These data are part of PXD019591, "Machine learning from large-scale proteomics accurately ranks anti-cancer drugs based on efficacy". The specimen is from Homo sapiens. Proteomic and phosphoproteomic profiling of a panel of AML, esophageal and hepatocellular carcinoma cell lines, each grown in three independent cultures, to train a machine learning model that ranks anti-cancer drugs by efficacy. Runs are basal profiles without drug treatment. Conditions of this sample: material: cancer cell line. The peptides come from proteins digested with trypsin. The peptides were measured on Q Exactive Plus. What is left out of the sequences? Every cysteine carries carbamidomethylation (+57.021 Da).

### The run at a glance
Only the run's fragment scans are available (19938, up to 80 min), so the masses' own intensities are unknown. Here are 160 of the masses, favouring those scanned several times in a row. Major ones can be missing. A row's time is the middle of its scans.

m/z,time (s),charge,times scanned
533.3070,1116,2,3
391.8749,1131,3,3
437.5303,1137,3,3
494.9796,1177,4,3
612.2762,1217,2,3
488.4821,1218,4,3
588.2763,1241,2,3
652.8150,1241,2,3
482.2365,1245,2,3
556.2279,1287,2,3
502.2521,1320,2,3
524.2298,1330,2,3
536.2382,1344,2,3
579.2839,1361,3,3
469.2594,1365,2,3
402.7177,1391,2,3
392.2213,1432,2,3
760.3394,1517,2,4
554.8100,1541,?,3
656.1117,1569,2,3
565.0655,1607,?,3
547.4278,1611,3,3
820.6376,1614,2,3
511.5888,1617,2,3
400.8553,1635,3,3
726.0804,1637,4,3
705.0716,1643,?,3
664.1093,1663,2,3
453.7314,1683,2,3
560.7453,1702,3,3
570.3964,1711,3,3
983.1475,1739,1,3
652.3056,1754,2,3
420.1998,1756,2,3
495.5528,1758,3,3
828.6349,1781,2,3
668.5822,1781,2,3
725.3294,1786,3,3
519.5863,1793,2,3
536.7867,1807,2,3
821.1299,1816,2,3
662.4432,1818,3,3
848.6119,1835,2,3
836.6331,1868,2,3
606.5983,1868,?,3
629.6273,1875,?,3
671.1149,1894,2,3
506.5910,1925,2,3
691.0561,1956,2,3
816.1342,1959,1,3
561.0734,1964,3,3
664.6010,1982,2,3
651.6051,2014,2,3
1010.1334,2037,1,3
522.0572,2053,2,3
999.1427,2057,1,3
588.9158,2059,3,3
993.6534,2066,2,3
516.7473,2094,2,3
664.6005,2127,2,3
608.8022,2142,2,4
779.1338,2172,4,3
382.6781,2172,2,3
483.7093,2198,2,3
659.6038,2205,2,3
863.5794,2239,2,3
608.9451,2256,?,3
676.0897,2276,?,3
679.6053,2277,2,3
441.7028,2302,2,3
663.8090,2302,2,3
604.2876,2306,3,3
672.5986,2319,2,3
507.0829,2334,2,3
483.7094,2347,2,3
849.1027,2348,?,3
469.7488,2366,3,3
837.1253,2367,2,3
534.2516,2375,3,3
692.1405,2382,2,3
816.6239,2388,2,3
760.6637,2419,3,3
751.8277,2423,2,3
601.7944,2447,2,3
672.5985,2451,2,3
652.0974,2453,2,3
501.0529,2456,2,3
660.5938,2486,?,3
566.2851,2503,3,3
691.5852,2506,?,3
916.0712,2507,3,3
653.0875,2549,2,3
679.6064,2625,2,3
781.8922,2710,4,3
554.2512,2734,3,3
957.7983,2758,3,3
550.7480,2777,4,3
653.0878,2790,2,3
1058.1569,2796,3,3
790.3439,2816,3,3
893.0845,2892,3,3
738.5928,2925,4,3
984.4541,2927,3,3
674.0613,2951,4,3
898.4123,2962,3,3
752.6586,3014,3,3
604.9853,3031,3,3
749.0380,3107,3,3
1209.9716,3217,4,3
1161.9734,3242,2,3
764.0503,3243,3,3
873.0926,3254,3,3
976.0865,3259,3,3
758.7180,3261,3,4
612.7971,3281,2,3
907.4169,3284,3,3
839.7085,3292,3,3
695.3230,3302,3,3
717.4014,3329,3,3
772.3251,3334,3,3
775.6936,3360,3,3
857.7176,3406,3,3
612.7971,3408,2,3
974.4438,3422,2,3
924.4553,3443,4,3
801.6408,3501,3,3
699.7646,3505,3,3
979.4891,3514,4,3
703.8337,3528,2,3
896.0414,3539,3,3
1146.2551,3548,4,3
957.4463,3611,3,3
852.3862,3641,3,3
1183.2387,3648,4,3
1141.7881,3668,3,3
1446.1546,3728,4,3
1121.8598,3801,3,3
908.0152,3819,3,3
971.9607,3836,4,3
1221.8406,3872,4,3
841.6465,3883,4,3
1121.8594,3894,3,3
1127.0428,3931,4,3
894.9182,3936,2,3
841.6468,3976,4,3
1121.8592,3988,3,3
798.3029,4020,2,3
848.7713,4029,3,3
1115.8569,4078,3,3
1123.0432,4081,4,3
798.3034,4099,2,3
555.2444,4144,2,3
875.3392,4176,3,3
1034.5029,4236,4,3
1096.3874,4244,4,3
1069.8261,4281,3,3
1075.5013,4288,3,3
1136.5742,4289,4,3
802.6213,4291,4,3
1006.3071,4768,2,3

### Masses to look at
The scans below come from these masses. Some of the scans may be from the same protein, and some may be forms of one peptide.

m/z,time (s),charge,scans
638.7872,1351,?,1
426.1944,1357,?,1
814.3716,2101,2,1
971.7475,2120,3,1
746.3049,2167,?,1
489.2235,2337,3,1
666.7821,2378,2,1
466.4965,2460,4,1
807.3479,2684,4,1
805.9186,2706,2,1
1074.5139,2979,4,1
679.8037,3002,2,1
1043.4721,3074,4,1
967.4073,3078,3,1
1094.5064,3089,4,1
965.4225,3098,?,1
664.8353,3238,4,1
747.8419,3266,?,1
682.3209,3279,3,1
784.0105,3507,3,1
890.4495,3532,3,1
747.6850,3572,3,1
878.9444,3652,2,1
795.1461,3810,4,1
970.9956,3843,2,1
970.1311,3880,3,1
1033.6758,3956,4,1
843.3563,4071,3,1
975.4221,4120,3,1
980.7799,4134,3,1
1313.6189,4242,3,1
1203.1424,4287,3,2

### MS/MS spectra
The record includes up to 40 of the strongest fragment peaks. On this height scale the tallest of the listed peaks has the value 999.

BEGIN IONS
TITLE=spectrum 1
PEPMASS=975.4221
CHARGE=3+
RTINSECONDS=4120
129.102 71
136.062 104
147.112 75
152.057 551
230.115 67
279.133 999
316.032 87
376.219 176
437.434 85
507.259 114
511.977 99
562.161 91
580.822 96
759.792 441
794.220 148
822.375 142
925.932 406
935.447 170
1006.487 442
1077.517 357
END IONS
Interpretation: SEPSS[Phospho]PDHGSSTIEQDLAALDAEMTQK 40%; or S[Phospho]EPSSPDHGSSTIEQDLAALDAEMTQK 10%; or SEPS[Phospho]SPDHGSSTIEQDLAALDAEMTQK 10%; or SEPSSPDHGSS[Phospho]TIEQDLAALDAEMTQK 10%; or something else 30%
Positional isomers that this scan does not fully resolve.
Ion assignments (top candidate): 1006.487 (y9), 1077.517 (y10), 376.219 (y3), 935.447 (y8), 822.375 (y7), 507.259 (y4), 147.112 (y1), 129.102 (y1-H2O)

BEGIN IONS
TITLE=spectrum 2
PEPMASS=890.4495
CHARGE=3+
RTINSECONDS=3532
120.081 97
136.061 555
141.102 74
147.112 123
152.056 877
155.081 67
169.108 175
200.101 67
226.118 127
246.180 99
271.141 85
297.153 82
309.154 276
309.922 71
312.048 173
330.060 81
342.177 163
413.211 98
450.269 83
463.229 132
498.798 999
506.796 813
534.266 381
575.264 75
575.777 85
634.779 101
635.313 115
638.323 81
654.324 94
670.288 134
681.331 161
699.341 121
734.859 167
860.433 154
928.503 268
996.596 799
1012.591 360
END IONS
Interpretation: GAAAAATGQPGTAPAGT[Phospho]PGAPPLAGM[Oxidation]AIVK selected as M+1 80%; or GAAAAATGQPGT[Phospho]APAGTPGAPPLAGM[Oxidation]AIVK selected as M+1 5%; or something else 15%
Positional isomers that this scan does not fully resolve.
Ion assignments (top candidate): 506.796 (y10²⁺), 1012.591 (y10), 342.177 (b5), 681.331 (b9-H2O), 226.118 (PAG internal), 147.112 (y1), 699.341 (b9), 246.180 (y2), 413.211 (b6), 271.141 (b4), 297.153 (APAG internal), 200.101 (b3)

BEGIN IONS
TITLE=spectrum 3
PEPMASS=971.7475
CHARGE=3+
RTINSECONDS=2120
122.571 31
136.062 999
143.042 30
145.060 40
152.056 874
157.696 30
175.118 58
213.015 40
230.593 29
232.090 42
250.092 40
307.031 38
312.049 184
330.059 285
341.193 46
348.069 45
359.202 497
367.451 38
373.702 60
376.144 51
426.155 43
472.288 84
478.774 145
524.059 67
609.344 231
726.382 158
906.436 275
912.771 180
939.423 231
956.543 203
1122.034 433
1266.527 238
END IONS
Interpretation: SGSGSVGNGSSRYS[Phospho]PSQNS[Phospho]PIHHIPSR selected as M+1 30%; or SGSGSVGN[Deamidated]GS[Phospho]S[Phospho]RYSPSQNSPIHHIPSR 25%; or SGSGSVGNGSS[Phospho]RYSPSQNS[Phospho]PIHHIPSR selected as M+1 5%; or SGSGSVGNGS[Phospho]SRYSPSQNS[Phospho]PIHHIPSR selected as M+1 5%; or something else 35%
Ion assignments (top candidate): 359.202 (y3), 609.344 (y5), 956.543 (y8), 726.382 (y13-H3PO4²⁺), 478.774 (y8²⁺), 472.288 (y4), 373.702 (y6²⁺), 175.118 (y1), 376.144 (b5), 341.193 (y3-H2O), 232.090 (b3), 145.060 (b2)

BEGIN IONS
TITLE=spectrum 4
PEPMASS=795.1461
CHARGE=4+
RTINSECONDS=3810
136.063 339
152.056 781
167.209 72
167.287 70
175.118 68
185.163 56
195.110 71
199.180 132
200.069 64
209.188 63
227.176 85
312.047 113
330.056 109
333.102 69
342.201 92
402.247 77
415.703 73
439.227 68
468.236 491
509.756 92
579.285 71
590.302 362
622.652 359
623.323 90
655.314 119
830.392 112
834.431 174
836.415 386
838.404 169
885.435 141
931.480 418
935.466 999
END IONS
Interpretation: LLDYPNNLLSAPPPDVTQLT[Phospho]PPSHDLNR 75%; or LLDYPNNLLSAPPPDVT[Phospho]QLTPPSHDLNR 10%; or LLDYPNNLLS[Phospho]APPPDVTQLTPPSHDLNR 5%
Positional isomers that this scan does not fully resolve.
Ion assignments (top candidate): 935.466 (y8), 468.236 (y8²⁺), 836.415 (y15-H3PO4²⁺), 838.404 (y7), 199.180 (a2), 655.314 (y17³⁺), 830.392 (b7), 342.201 (b3), 509.756 (y9-H3PO4²⁺), 227.176 (b2), 402.247 (y3), 195.110 (PP internal), 175.118 (y1), 439.227 (PNNL internal)

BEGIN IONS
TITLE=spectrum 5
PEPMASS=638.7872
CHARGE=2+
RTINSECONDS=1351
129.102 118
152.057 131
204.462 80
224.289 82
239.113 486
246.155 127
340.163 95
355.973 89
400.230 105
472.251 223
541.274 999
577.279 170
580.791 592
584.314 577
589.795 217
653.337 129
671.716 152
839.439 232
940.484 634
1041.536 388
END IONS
Interpretation: HTTSVS[Phospho]PSPAGR 95%
Ion assignments: 940.484 (y10-H3PO4), 584.314 (y6), 239.113 (b2), 1041.536 (y11-H3PO4), 839.439 (y9-H3PO4), 589.795 (precursor-H3PO4²⁺), 653.337 (y7-H3PO4), 400.230 (y4), 340.163 (b3)

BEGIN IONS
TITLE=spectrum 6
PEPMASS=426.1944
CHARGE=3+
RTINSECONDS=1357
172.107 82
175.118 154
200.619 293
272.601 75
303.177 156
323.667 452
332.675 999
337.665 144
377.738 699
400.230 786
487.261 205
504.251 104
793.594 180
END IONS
Interpretation: HTTSVS[Phospho]PSPAGR 55%; or HTTS[Phospho]VSPSPAGR 15%; or HT[Phospho]TSVSPSPAGR 10%; or HTT[Phospho]SVSPSPAGR 5%
Positional isomers that this scan does not fully resolve.
Ion assignments (top candidate): 400.230 (y4), 200.619 (y4²⁺), 487.261 (y5), 303.177 (y3), 175.118 (y1)

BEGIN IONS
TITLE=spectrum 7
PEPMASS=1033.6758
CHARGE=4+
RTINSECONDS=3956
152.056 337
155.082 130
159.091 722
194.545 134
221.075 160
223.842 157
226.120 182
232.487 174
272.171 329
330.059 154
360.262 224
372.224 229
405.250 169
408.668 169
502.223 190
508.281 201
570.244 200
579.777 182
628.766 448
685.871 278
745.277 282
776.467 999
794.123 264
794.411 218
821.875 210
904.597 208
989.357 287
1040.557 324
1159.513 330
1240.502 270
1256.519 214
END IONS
Interpretation: DTFEHDPSES[Phospho]IDEFNKSSATSGDIWPGLSAYDNS[Phospho]PR 10%; or DTFEHDPS[Phospho]ESIDEFNKSSATSGDIWPGLSAYDNS[Phospho]PR 10%; or DTFEHDPSESIDEFNKS[Phospho]SATSGDIWPGLSAYDNS[Phospho]PR 10%; or DTFEHDPSESIDEFNKSS[Phospho]ATSGDIWPGLSAYDNS[Phospho]PR 10%; or something else 60%
Positional isomers that this scan does not fully resolve.
Ion assignments (top candidate): 159.091 (W immonium), 628.766 (y11²⁺), 272.171 (y2), 989.357 (y8), 745.277 (b6), 1240.502 (b11-H3PO4), 1256.519 (y11), 579.777 (y11-H3PO4²⁺)

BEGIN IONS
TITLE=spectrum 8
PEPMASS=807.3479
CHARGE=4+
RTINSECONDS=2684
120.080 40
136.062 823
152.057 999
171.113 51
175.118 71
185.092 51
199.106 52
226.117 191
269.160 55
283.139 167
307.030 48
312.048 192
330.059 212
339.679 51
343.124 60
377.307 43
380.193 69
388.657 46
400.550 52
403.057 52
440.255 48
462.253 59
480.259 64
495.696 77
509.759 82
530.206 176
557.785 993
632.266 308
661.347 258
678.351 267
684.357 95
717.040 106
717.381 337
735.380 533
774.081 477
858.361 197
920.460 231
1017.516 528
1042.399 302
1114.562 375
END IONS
Interpretation: RHS[Phospho]VSEMTSCPEPQGFSDPPGQGPTGTFR 50%; or RHSVS[Phospho]EMTSCPEPQGFSDPPGQGPTGTFR 25%; or RHSVSEMTS[Phospho]CPEPQGFSDPPGQGPTGTFR 5%; or something else 20%
Positional isomers that this scan does not fully resolve.
Ion assignments (top candidate): 557.785 (y11²⁺), 735.380 (y7), 1017.516 (y10), 1114.562 (y11), 717.381 (y7-H2O), 632.266 (PQGFSD internal), 678.351 (y6), 920.460 (y9), 226.117 (PQ internal), 283.139 (PQG internal), 495.696 (b8-H2O²⁺), 175.118 (y1), 380.193 (PPGQ internal), 480.259 (y4), 462.253 (b4-H3PO4), 199.106 (PT internal), 171.113 (PT-CO internal), 339.679 (y6²⁺), 388.657 (b6²⁺), 120.080 (F immonium)

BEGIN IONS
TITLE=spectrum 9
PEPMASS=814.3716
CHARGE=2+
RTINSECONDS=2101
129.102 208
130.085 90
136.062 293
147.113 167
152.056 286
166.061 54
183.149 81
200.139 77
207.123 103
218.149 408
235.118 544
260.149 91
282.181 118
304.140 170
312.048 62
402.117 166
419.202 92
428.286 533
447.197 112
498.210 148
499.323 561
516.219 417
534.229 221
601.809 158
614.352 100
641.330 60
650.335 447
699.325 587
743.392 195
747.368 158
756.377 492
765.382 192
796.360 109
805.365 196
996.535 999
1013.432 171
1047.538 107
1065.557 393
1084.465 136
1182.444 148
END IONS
Interpretation: ETPHS[Phospho]PGVEDAPIAK 99%
Ion assignments: 996.535 (y10), 699.325 (y13²⁺), 499.323 (y5), 235.118 (PH internal), 428.286 (y4), 650.335 (y13-H3PO4²⁺), 516.219 (b10-H3PO4²⁺), 218.149 (y2), 1065.557 (y11-H3PO4), 534.229 (b5-H3PO4), 129.102 (y1-H2O), 805.365 (precursor-H2O²⁺), 743.392 (y7), 765.382 (precursor-H3PO4²⁺), 147.113 (y1), 402.117 (PHS[Phospho] internal), 601.809 (y12-H3PO4²⁺), 1182.444 (b11-H2O), 282.181 (API internal), 447.197 (b4-H2O), 207.123 (PH-CO internal), 614.352 (y6), 130.085 (y1-NH3), 200.139 (y2-H2O)

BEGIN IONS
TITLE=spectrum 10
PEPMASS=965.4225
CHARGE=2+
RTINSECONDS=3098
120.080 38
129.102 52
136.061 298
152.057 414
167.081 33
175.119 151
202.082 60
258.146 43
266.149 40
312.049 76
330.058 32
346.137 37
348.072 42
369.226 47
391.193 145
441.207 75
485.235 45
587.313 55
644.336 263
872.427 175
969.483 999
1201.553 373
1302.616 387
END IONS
Interpretation: SNSGLATYS[Phospho]PPMGPVSER 98%
Ion assignments: 969.483 (y9), 1302.616 (y12-H3PO4), 644.336 (y6), 872.427 (y8), 175.119 (y1), 391.193 (y3), 441.207 (b5-H2O), 202.082 (b2), 587.313 (y5), 258.146 (SGL internal), 346.137 (b4)

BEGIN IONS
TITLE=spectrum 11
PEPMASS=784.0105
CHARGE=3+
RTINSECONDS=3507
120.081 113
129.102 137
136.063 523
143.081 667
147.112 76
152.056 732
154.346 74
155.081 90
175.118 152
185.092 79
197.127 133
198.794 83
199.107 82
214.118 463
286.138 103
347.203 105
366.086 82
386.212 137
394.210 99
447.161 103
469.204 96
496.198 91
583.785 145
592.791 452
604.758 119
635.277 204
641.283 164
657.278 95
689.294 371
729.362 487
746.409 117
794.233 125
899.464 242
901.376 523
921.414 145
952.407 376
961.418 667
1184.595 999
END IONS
Interpretation: S[Phospho]PNLPSMNNMPGMGINTQNPR 80%; or SPNLPS[Phospho]MNNMPGMGINTQNPR 10%
Positional isomers that this scan does not fully resolve.
Ion assignments (top candidate): 1184.595 (y11), 729.362 (y6), 592.791 (y11²⁺), 899.464 (y8), 175.118 (y1), 583.785 (y11-H2O²⁺), 921.414 (y17-NH3²⁺), 386.212 (y3), 447.161 (SMNN internal), 394.210 (b4-H3PO4)

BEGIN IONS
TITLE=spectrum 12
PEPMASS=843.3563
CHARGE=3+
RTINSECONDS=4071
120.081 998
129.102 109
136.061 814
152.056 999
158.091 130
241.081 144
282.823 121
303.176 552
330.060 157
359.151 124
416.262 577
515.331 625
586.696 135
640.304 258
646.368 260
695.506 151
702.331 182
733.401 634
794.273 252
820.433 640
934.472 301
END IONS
Interpretation: FS[Phospho]FLASDTEEEEENSSMVLGAR 50%; or FSFLAS[Phospho]DTEEEEENSSMVLGAR 25%; or FSFLASDT[Phospho]EEEEENSSMVLGAR 10%
Positional isomers that this scan does not fully resolve.
Ion assignments (top candidate): 120.081 (F immonium), 820.433 (y8), 733.401 (y7), 515.331 (y5), 416.262 (y4), 303.176 (y3), 934.472 (y9), 646.368 (y6), 158.091 (y1-NH3)

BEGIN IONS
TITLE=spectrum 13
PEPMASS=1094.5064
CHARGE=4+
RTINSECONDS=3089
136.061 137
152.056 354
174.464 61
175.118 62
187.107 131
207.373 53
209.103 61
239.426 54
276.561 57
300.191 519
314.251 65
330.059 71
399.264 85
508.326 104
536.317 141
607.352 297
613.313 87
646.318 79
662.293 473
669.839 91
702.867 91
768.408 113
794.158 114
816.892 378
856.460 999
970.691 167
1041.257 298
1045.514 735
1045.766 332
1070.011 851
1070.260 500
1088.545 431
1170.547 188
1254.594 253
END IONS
Interpretation: SVLVHAGSQGQS[Phospho]SALLHPS[Phospho]PTNQQASPVIHYS[Phospho]PTNQQLR 15%; or SVLVHAGS[Phospho]QGQSSALLHPS[Phospho]PTNQQASPVIHYS[Phospho]PTNQQLR 15%; or SVLVHAGSQGQSSALLHPS[Phospho]PTNQQAS[Phospho]PVIHYS[Phospho]PTNQQLR 15%; or SVLVHAGSQGQSS[Phospho]ALLHPS[Phospho]PTNQQASPVIHYS[Phospho]PTNQQLR 10%; or something else 45%
Positional isomers that this scan does not fully resolve.
Ion assignments (top candidate): 856.460 (y7), 1070.011 (precursor-H3PO4⁴⁺), 300.191 (b3), 1070.260 (precursor-H3PO4⁴⁺ isotope), 662.293 (y10²⁺), 1088.545 (y9-H3PO4), 816.892 (y13²⁺), 607.352 (b6), 536.317 (b5), 187.107 (b2), 508.326 (a5), 702.867 (b15-H3PO4²⁺), 646.318 (b14-H3PO4²⁺), 175.118 (y1), 209.103 (HA internal)

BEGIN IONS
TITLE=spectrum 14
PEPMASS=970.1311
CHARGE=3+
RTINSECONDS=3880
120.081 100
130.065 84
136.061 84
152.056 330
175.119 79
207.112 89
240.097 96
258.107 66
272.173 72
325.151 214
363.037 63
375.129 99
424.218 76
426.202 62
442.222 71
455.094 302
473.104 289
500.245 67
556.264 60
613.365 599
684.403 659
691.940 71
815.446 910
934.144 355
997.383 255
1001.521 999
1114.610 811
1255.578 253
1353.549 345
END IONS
Interpretation: SRWS[Phospho]GSQQVEQPTGSVLWMAPEVIR 40%; or S[Phospho]RWSGSQQVEQPTGSVLWMAPEVIR 25%; or SRWSGS[Phospho]QQVEQPTGSVLWMAPEVIR 25%
Positional isomers that this scan does not fully resolve.
Ion assignments (top candidate): 1001.521 (y8), 815.446 (y7), 1114.610 (y9), 684.403 (y6), 613.365 (y5), 1353.549 (b11), 997.383 (b8), 1255.578 (b11-H3PO4), 240.097 (EQ-H2O internal), 175.119 (y1), 258.107 (EQ internal), 556.264 (b5-H3PO4)

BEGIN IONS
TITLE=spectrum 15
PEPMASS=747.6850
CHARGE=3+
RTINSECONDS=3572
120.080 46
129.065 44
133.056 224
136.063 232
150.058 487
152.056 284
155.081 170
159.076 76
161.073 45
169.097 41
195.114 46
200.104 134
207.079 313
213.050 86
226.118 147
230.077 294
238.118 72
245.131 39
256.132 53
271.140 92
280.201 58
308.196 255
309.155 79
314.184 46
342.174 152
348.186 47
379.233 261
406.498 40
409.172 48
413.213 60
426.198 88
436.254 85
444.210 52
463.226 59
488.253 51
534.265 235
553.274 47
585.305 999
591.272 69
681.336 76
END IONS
Interpretation: GAAAAATGQPGTAPAGT[Phospho]PGAPPLAGM 80%; or GAAAAATGQPGT[Phospho]APAGTPGAPPLAGM 5%; or something else 15%
Positional isomers that this scan does not fully resolve.
Ion assignments (top candidate): 585.305 (y6), 150.058 (y1), 207.079 (y2), 379.233 (APPL internal), 308.196 (PPL internal), 155.081 (PG internal), 342.174 (b5), 226.118 (QP internal), 200.104 (b3), 271.140 (b4), 436.254 (PPLAG internal), 681.336 (b9-H2O), 159.076 (TG internal), 413.213 (b6), 488.253 (y5), 553.274 (b8-H2O), 314.184 (a5), 195.114 (PP internal), 129.065 (b2), 169.097 (AP internal)

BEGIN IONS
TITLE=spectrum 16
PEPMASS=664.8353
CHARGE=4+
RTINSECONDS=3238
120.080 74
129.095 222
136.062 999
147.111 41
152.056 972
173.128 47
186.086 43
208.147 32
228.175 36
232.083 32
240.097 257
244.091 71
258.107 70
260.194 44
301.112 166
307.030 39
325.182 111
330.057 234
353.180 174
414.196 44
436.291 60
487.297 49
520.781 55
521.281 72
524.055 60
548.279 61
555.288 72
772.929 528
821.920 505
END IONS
Interpretation: EQLVDQGIMPPLKS[Phospho]PAAFHEQIK 90%
Ion assignments: 772.929 (y14-H3PO4²⁺), 821.920 (y14²⁺), 240.097 (b2-H2O), 353.180 (b3-H2O), 301.112 (DQG internal), 120.080 (F immonium), 521.281 (y9²⁺ isotope), 555.288 (y10-H3PO4²⁺), 258.107 (b2), 548.279 (y14³⁺), 436.291 (PPLK internal), 520.781 (y9²⁺), 260.194 (y2), 414.196 (DQGI internal), 147.111 (y1)

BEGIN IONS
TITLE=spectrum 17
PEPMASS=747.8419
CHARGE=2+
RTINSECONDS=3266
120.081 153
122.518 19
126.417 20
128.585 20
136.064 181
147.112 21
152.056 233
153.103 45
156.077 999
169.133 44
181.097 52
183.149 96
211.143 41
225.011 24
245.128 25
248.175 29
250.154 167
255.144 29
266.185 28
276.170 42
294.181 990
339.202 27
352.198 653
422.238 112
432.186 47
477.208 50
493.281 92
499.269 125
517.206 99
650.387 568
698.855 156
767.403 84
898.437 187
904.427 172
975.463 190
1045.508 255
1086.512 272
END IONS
Interpretation: T[Phospho]PIQAGGYGAFPVH 99%
Ion assignments: 156.077 (y1), 294.181 (b3-H3PO4), 352.198 (y3), 1086.512 (y11-NH3), 1045.508 (b11-H3PO4), 975.463 (y10), 898.437 (b10-H3PO4), 904.427 (y9), 698.855 (precursor-H3PO4²⁺), 120.081 (F immonium), 499.269 (y4), 422.238 (b4-H3PO4), 183.149 (PI-CO internal), 493.281 (b5-H3PO4), 181.097 (b2-H3PO4), 211.143 (PI internal), 255.144 (y2), 339.202 (PIQ internal), 245.128 (FP internal)

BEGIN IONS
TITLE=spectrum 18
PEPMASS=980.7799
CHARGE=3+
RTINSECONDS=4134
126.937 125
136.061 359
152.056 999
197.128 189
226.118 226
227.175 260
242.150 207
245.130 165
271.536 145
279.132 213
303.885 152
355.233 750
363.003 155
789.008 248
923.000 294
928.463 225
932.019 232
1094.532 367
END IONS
Interpretation: ILQLMPQLS[Phospho]PTPSMMPS[Phospho]PNSHAAGFK 30%; or ILQLMPQLSPT[Phospho]PSMMPS[Phospho]PNSHAAGFK 20%; or ILQLMPQLSPTPS[Phospho]MMPS[Phospho]PNSHAAGFK 10%; or something else 40%
Positional isomers that this scan does not fully resolve.
Ion assignments (top candidate): 355.233 (b3), 1094.532 (y11-H3PO4), 227.175 (b2), 928.463 (y9)

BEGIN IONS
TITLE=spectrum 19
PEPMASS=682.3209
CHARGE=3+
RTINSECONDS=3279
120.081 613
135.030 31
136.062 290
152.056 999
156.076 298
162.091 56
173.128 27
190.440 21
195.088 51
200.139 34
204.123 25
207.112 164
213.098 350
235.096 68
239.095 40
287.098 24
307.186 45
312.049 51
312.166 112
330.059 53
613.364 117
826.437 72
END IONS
Interpretation: FSNIS[Phospho]PENHISLTNVVGH 50%; or FS[Phospho]NISPENHISLTNVVGH 5%; or something else 45%
Positional isomers that this scan does not fully resolve.
Ion assignments (top candidate): 120.081 (F immonium), 213.098 (y2), 156.076 (y1), 207.112 (a2), 312.166 (y3), 826.437 (y8), 195.088 (y2-H2O)

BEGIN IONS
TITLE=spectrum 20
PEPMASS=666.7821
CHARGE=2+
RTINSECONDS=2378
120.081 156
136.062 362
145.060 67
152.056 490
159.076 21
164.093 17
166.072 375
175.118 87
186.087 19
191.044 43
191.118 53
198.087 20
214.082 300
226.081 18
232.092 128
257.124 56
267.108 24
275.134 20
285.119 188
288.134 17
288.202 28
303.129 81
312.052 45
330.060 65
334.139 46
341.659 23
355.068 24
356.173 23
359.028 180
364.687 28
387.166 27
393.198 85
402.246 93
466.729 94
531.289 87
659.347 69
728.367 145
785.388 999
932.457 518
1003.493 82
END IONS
Interpretation: SGSAFGS[Phospho]QENLR 99%
Ion assignments: 785.388 (y7-H3PO4), 932.457 (y8-H3PO4), 214.082 (b3-H2O), 285.119 (b4-H2O), 120.081 (F immonium), 728.367 (y6-H3PO4), 232.092 (b3), 466.729 (y8-H3PO4²⁺), 402.246 (y3), 175.118 (y1), 531.289 (y4), 393.198 (y7-H3PO4²⁺), 1003.493 (y9-H3PO4), 303.129 (b4), 659.347 (y5), 145.060 (b2), 364.687 (y6-H3PO4²⁺), 288.202 (y2), 159.076 (SA internal), 275.134 (a4)

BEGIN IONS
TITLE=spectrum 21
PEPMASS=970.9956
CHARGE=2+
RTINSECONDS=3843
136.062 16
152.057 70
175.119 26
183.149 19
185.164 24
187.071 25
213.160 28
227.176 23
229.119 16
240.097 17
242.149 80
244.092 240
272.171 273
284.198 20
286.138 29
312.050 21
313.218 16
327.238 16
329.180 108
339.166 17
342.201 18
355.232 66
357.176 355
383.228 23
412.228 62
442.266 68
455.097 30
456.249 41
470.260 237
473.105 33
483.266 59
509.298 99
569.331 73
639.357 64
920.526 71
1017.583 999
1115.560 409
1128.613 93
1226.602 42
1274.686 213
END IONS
Interpretation: DAGLLVEQPPLAGVAAS[Phospho]PR 99%
Ion assignments: 1017.583 (y11-H3PO4), 1115.560 (y11), 357.176 (b4), 272.171 (y2), 244.092 (b3), 470.260 (b5), 1274.686 (y13-H3PO4), 329.180 (a4), 509.298 (y11-H3PO4²⁺), 242.149 (AGL internal), 569.331 (b6), 920.526 (y10-H3PO4), 442.266 (a5), 355.232 (AGLL internal), 639.357 (y7-H3PO4), 412.228 (y4-H3PO4), 483.266 (y5-H3PO4), 213.160 (LV internal), 175.119 (y1), 187.071 (b2), 185.164 (LV-CO internal), 227.176 (LL internal), 284.198 (GLL internal), 342.201 (LVE internal), 339.166 (b4-H2O), 229.119 (VE internal)

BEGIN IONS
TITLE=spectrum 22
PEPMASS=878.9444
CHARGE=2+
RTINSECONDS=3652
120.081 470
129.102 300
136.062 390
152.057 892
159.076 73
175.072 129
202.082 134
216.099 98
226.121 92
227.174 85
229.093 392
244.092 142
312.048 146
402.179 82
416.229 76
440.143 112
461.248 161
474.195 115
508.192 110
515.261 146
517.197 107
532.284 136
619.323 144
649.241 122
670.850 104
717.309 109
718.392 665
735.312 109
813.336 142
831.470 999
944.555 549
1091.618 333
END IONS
Interpretation: KNAFASVILFGTNNSSS 99%
Ion assignments: 831.470 (b8), 718.392 (b7), 944.555 (b9), 120.081 (F immonium), 229.093 (NN internal), 1091.618 (b10), 461.248 (b4), 515.261 (b5-NH3), 619.323 (b6), 813.336 (y8), 532.284 (b5), 202.082 (NS internal), 175.072 (y2-H2O), 649.241 (y7-NH3), 508.192 (y5), 216.099 (TN internal), 226.121 (b2-NH3), 227.174 (IL internal), 159.076 (AS internal)

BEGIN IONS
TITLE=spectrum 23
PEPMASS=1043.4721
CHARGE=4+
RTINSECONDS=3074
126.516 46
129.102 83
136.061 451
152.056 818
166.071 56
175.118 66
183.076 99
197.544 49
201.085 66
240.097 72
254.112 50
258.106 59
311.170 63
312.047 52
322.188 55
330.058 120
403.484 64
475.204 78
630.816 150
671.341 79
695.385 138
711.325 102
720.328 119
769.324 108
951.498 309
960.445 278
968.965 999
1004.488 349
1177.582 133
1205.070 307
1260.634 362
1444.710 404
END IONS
Interpretation: AQPSS[Phospho]PLEGQAEGVETTGSQEAPGGGHSPSPPDQQPIYFR 40%; or AQPS[Phospho]SPLEGQAEGVETTGSQEAPGGGHSPSPPDQQPIYFR 10%; or something else 50%
Positional isomers that this scan does not fully resolve.
Ion assignments (top candidate): 968.965 (y18²⁺), 1444.710 (y12), 1260.634 (y10), 1004.488 (y19²⁺), 951.498 (y7), 1205.070 (y23²⁺), 960.445 (y18-NH3²⁺), 630.816 (y10²⁺), 695.385 (y5), 183.076 (b2-NH3), 240.097 (QE-H2O internal), 175.118 (y1), 201.085 (AE internal), 258.106 (QE internal), 322.188 (y2)

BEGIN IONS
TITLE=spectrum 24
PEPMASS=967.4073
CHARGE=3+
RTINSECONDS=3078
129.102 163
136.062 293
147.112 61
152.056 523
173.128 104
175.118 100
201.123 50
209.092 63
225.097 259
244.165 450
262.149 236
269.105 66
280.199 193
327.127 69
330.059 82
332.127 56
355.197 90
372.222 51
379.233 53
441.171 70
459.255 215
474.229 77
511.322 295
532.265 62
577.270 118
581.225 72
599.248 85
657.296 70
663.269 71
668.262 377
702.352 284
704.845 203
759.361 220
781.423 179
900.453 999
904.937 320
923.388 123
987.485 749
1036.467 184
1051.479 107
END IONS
Interpretation: SHSESAS[Phospho]PSALSSS[Phospho]PNNLSPTGWSQPK 60%; or SHSESAS[Phospho]PSALSS[Phospho]SPNNLSPTGWSQPK 15%; or SHSESAS[Phospho]PSALS[Phospho]SSPNNLSPTGWSQPK 10%; or something else 15%
Positional isomers that this scan does not fully resolve.
Ion assignments (top candidate): 900.453 (y8), 987.485 (y9), 244.165 (y2), 668.262 (b7-H3PO4), 702.352 (y6), 225.097 (b2), 459.255 (y4), 704.845 (y13-NH3²⁺), 1036.467 (b11-H3PO4), 129.102 (y1-H2O), 923.388 (b10-H3PO4), 173.128 (LS-CO internal), 355.197 (y3-NH3), 581.225 (b6-H2O), 657.296 (PTGWSQ internal), 441.171 (b4), 147.112 (y1), 372.222 (y3), 201.123 (LS internal)

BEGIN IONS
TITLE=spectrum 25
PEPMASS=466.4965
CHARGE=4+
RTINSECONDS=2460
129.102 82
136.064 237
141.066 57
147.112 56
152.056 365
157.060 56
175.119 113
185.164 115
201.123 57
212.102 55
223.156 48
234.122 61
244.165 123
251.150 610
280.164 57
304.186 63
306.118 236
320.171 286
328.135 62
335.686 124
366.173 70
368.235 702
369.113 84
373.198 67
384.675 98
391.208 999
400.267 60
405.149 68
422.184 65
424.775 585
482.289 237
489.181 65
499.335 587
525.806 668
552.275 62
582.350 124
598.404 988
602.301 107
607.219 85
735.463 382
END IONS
Interpretation: LHS[Phospho]APNLSDLHVVRPK 99%
Ion assignments: 391.208 (b4-H3PO4), 598.404 (y5), 368.235 (y6²⁺), 525.806 (y9²⁺), 251.150 (b2), 499.335 (y4), 424.775 (y7²⁺), 735.463 (y6), 320.171 (b3-H3PO4), 482.289 (y8²⁺), 582.350 (y10²⁺), 244.165 (y2), 602.301 (b6-H3PO4), 129.102 (y1-H2O), 489.181 (b4), 400.267 (y3), 201.123 (LS internal), 147.112 (y1), 212.102 (PN internal), 223.156 (a2)

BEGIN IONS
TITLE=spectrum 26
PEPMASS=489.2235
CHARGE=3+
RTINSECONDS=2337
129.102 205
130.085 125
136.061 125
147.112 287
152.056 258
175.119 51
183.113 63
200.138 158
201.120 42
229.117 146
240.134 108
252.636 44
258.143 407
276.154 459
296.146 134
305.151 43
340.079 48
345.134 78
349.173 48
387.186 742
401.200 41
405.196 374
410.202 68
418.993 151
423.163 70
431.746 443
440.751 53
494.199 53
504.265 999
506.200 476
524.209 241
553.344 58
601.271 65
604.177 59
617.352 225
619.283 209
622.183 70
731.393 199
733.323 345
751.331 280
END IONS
Interpretation: SS[Phospho]HETLNIVEEK 55%; or S[Phospho]SHETLNIVEEK 40%
Positional isomers that this scan does not fully resolve.
Ion assignments (top candidate): 504.265 (y4), 387.186 (y3-H2O), 276.154 (y2), 258.143 (y2-H2O), 405.196 (y3), 147.112 (y1), 751.331 (b7-H3PO4), 524.209 (b5-H3PO4), 617.352 (y5), 129.102 (y1-H2O), 731.393 (y6), 229.117 (VE internal), 130.085 (y1-NH3), 622.183 (b5), 423.163 (b4-H3PO4), 604.177 (b5-H2O), 252.636 (y4²⁺)

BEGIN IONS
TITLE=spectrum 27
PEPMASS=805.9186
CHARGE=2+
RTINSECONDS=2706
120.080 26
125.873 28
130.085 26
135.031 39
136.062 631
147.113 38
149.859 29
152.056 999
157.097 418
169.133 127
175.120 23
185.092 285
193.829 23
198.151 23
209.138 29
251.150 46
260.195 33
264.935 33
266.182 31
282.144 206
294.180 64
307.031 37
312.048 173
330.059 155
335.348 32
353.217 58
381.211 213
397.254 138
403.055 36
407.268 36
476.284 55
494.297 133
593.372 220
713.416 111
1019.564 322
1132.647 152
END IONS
Interpretation: SPPVLGSAAAS[Phospho]PVHLK 85%; or SPPVLGS[Phospho]AAASPVHLK 10%
Positional isomers that this scan does not fully resolve.
Ion assignments (top candidate): 157.097 (a2), 1019.564 (y11-H3PO4), 185.092 (b2), 593.372 (y5), 381.211 (b4), 282.144 (b3), 1132.647 (y12-H3PO4), 397.254 (y3), 494.297 (b5), 713.416 (y15-H3PO4²⁺), 294.180 (PPV internal), 353.217 (a4), 476.284 (b5-H2O), 251.150 (HL internal), 147.113 (y1), 260.195 (y2), 130.085 (y1-NH3)

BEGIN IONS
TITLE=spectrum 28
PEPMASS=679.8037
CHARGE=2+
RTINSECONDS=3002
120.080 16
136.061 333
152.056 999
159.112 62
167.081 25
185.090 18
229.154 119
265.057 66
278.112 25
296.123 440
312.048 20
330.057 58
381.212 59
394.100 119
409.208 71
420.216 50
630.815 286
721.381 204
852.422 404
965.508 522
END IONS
Interpretation: S[Phospho]PEIMSTISGTR 90%
Ion assignments: 965.508 (y9), 296.123 (b3-H3PO4), 852.422 (y8), 630.815 (precursor-H3PO4²⁺), 721.381 (y7), 394.100 (b3), 409.208 (b4-H3PO4), 265.057 (b2), 420.216 (y4), 167.081 (b2-H3PO4)

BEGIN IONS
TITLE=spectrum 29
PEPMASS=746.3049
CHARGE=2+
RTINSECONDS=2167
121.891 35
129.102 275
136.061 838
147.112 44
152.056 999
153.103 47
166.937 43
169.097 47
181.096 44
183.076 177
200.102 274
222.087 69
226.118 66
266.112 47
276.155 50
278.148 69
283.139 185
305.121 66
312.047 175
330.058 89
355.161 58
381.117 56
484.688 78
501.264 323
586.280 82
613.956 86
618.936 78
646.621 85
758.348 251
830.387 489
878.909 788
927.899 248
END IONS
Interpretation: KSTS[Phospho]PSNSDTEMK 15%; or KSTSPSNS[Phospho]DTEMK 10%; or KSTSPS[Phospho]NSDTEMK 10%; or KS[Phospho]TSPSNSDTEMK 5%; or something else 60%
Positional isomers that this scan does not fully resolve.
Ion assignments (top candidate): 129.102 (y1-H2O), 278.148 (y2), 147.112 (y1)

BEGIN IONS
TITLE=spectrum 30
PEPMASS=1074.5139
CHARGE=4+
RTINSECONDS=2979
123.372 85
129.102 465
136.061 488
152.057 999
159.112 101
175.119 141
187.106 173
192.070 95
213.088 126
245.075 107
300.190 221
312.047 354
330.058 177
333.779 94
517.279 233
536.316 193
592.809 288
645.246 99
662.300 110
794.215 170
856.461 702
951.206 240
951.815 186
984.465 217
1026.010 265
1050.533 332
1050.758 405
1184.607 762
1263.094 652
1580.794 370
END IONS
Interpretation: SVLVHAGSQGQSSALLHPSPTNQQAS[Phospho]PVIHYS[Phospho]PTNQQLR 20%; or SVLVHAGSQGQSSALLHPS[Phospho]PTNQQASPVIHYS[Phospho]PTNQQLR 20%; or something else 60%
Positional isomers that this scan does not fully resolve.
Ion assignments (top candidate): 856.461 (y7), 1263.094 (y22-H3PO4²⁺), 300.190 (b3), 536.316 (b5), 187.106 (b2), 175.119 (y1), 662.300 (y10²⁺), 159.112 (a2)

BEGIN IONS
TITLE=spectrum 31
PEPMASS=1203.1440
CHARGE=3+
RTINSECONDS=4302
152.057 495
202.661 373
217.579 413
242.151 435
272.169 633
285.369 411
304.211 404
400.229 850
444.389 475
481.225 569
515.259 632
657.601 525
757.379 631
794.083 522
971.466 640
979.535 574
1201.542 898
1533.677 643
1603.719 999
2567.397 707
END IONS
Interpretation: AAQQDS[Phospho]DS[Phospho]DGEALGGNPMVAGFQDDVDLEDQPR 60%; or something else 40%
Ion assignments: 1201.542 (y10), 400.229 (y3), 1533.677 (y13), 971.466 (y8), 272.169 (y2), 515.259 (y4), 757.379 (y6), 242.151 (ALG internal)

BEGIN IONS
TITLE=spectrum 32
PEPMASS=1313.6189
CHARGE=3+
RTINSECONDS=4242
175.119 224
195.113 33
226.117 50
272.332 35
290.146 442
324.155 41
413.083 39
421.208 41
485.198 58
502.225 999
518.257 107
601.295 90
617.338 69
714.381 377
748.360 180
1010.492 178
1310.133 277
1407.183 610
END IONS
Interpretation: LFGTS[Phospho]PATEAAPPPPEPVPAAEGPATVQSVEDFVPDDR 45%; or LFGT[Phospho]SPATEAAPPPPEPVPAAEGPATVQSVEDFVPDDR 5%; or LFGTSPAT[Phospho]EAAPPPPEPVPAAEGPATVQSVEDFVPDDR 5%; or something else 45%
Positional isomers that this scan does not fully resolve.
Ion assignments (top candidate): 502.225 (y4), 1407.183 (y27²⁺), 290.146 (y2), 1310.133 (y25²⁺), 175.119 (y1), 748.360 (y6), 518.257 (PPPPE internal), 601.295 (y5), 485.198 (y4-NH3), 226.117 (GPA internal), 324.155 (PPE internal), 421.208 (PPPE internal), 195.113 (PP internal)

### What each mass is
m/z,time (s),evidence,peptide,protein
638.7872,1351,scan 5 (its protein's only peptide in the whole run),HTTSVS[Phospho]PSPAGR,DOCK4 (rests on one peptide)
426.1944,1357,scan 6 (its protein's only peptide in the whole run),HTTSVS[Phospho]PSPAGR (site uncertain),DOCK4 (rests on one peptide)
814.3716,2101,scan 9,ETPHS[Phospho]PGVEDAPIAK,LIMA1
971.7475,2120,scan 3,SGSGSVGNGSSRYS[Phospho]PSQNS[Phospho]PIHHIPSR selected as M+1 (only a guess),"BCLAF1, if the peptide is right"
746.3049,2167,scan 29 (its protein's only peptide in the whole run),KSTS[Phospho]PSNSDTEMK (only a guess),"PIERCE2, if the peptide is right (rests on one peptide)"
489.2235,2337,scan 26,SS[Phospho]HETLNIVEEK (site uncertain),EPB41L2
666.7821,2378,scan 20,SGSAFGS[Phospho]QENLR,DOCK7
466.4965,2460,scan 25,LHS[Phospho]APNLSDLHVVRPK,ULK1
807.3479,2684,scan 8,RHS[Phospho]VSEMTSCPEPQGFSDPPGQGPTGTFR (site uncertain),PRR5
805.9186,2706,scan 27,SPPVLGSAAAS[Phospho]PVHLK (site uncertain),BCL9
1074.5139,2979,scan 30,SVLVHAGSQGQSSALLHPSPTNQQAS[Phospho]PVIHYS[Phospho]PTNQQLR (only a guess),"NFATC2, if the peptide is right"
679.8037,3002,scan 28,S[Phospho]PEIMSTISGTR,SHANK2
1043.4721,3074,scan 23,AQPSS[Phospho]PLEGQAEGVETTGSQEAPGGGHSPSPPDQQPIYFR (only a guess),"ATG2A (or a close relative), if the peptide is right"
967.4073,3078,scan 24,SHSESAS[Phospho]PSALSSS[Phospho]PNNLSPTGWSQPK (site uncertain),RAF1
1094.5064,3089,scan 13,SVLVHAGSQGQS[Phospho]SALLHPS[Phospho]PTNQQASPVIHYS[Phospho]PTNQQLR (only a guess),"NFATC2, if the peptide is right"
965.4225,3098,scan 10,SNSGLATYS[Phospho]PPMGPVSER,NF1
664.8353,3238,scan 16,EQLVDQGIMPPLKS[Phospho]PAAFHEQIK,MRTFB
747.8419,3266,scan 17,T[Phospho]PIQAGGYGAFPVH,BRAF
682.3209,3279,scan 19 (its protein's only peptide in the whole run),FSNIS[Phospho]PENHISLTNVVGH (only a guess),"PRKRA, if the peptide is right (rests on one peptide)"
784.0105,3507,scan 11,S[Phospho]PNLPSMNNMPGMGINTQNPR (site uncertain),BCL9
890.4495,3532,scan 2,GAAAAATGQPGTAPAGT[Phospho]PGAPPLAGM[Oxidation]AIVK selected as M+1 (site uncertain),TRIM28
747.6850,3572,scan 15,GAAAAATGQPGTAPAGT[Phospho]PGAPPLAGM (site uncertain),TRIM28
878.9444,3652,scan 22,KNAFASVILFGTNNSSS,EEF1G
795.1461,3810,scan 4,LLDYPNNLLSAPPPDVTQLT[Phospho]PPSHDLNR (site uncertain),ANKRD17
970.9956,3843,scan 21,DAGLLVEQPPLAGVAAS[Phospho]PR,NFATC2
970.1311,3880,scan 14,SRWS[Phospho]GSQQVEQPTGSVLWMAPEVIR (site uncertain),RAF1
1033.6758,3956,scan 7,DTFEHDPSES[Phospho]IDEFNKSSATSGDIWPGLSAYDNS[Phospho]PR (only a guess),"BCLAF1, if the peptide is right"
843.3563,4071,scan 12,FS[Phospho]FLASDTEEEEENSSMVLGAR (site uncertain),SETD1A
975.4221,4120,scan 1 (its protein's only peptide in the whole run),SEPSS[Phospho]PDHGSSTIEQDLAALDAEMTQK (only a guess),"PLCB1, if the peptide is right (rests on one peptide)"
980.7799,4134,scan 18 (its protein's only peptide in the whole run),ILQLMPQLS[Phospho]PTPSMMPS[Phospho]PNSHAAGFK (only a guess),"TCF20, if the peptide is right (rests on one peptide)"
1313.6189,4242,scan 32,LFGTS[Phospho]PATEAAPPPPEPVPAAEGPATVQSVEDFVPDDR (only a guess),"RABL6, if the peptide is right"
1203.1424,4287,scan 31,AAQQDS[Phospho]DS[Phospho]DGEALGGNPMVAGFQDDVDLEDQPR (uncertain),"RABL6, if the peptide is right"

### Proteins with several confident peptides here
- Scans 2 and 15: 2 peptides of Transcription intermediary factor 1-beta (TRIM28, Q13263). These scans cover residues 525-554 of its 835 residues.
- Scans 11 and 27: 2 peptides of B-cell CLL/lymphoma 9 protein (BCL9, O00512). These scans cover residues 907-922 and 1044-1064 of its 1426 residues.
- Scans 14 and 24: 2 peptides of RAF proto-oncogene serine/threonine-protein kinase (RAF1, P04049). These scans cover residues 283-309 and 494-518 of its 648 residues.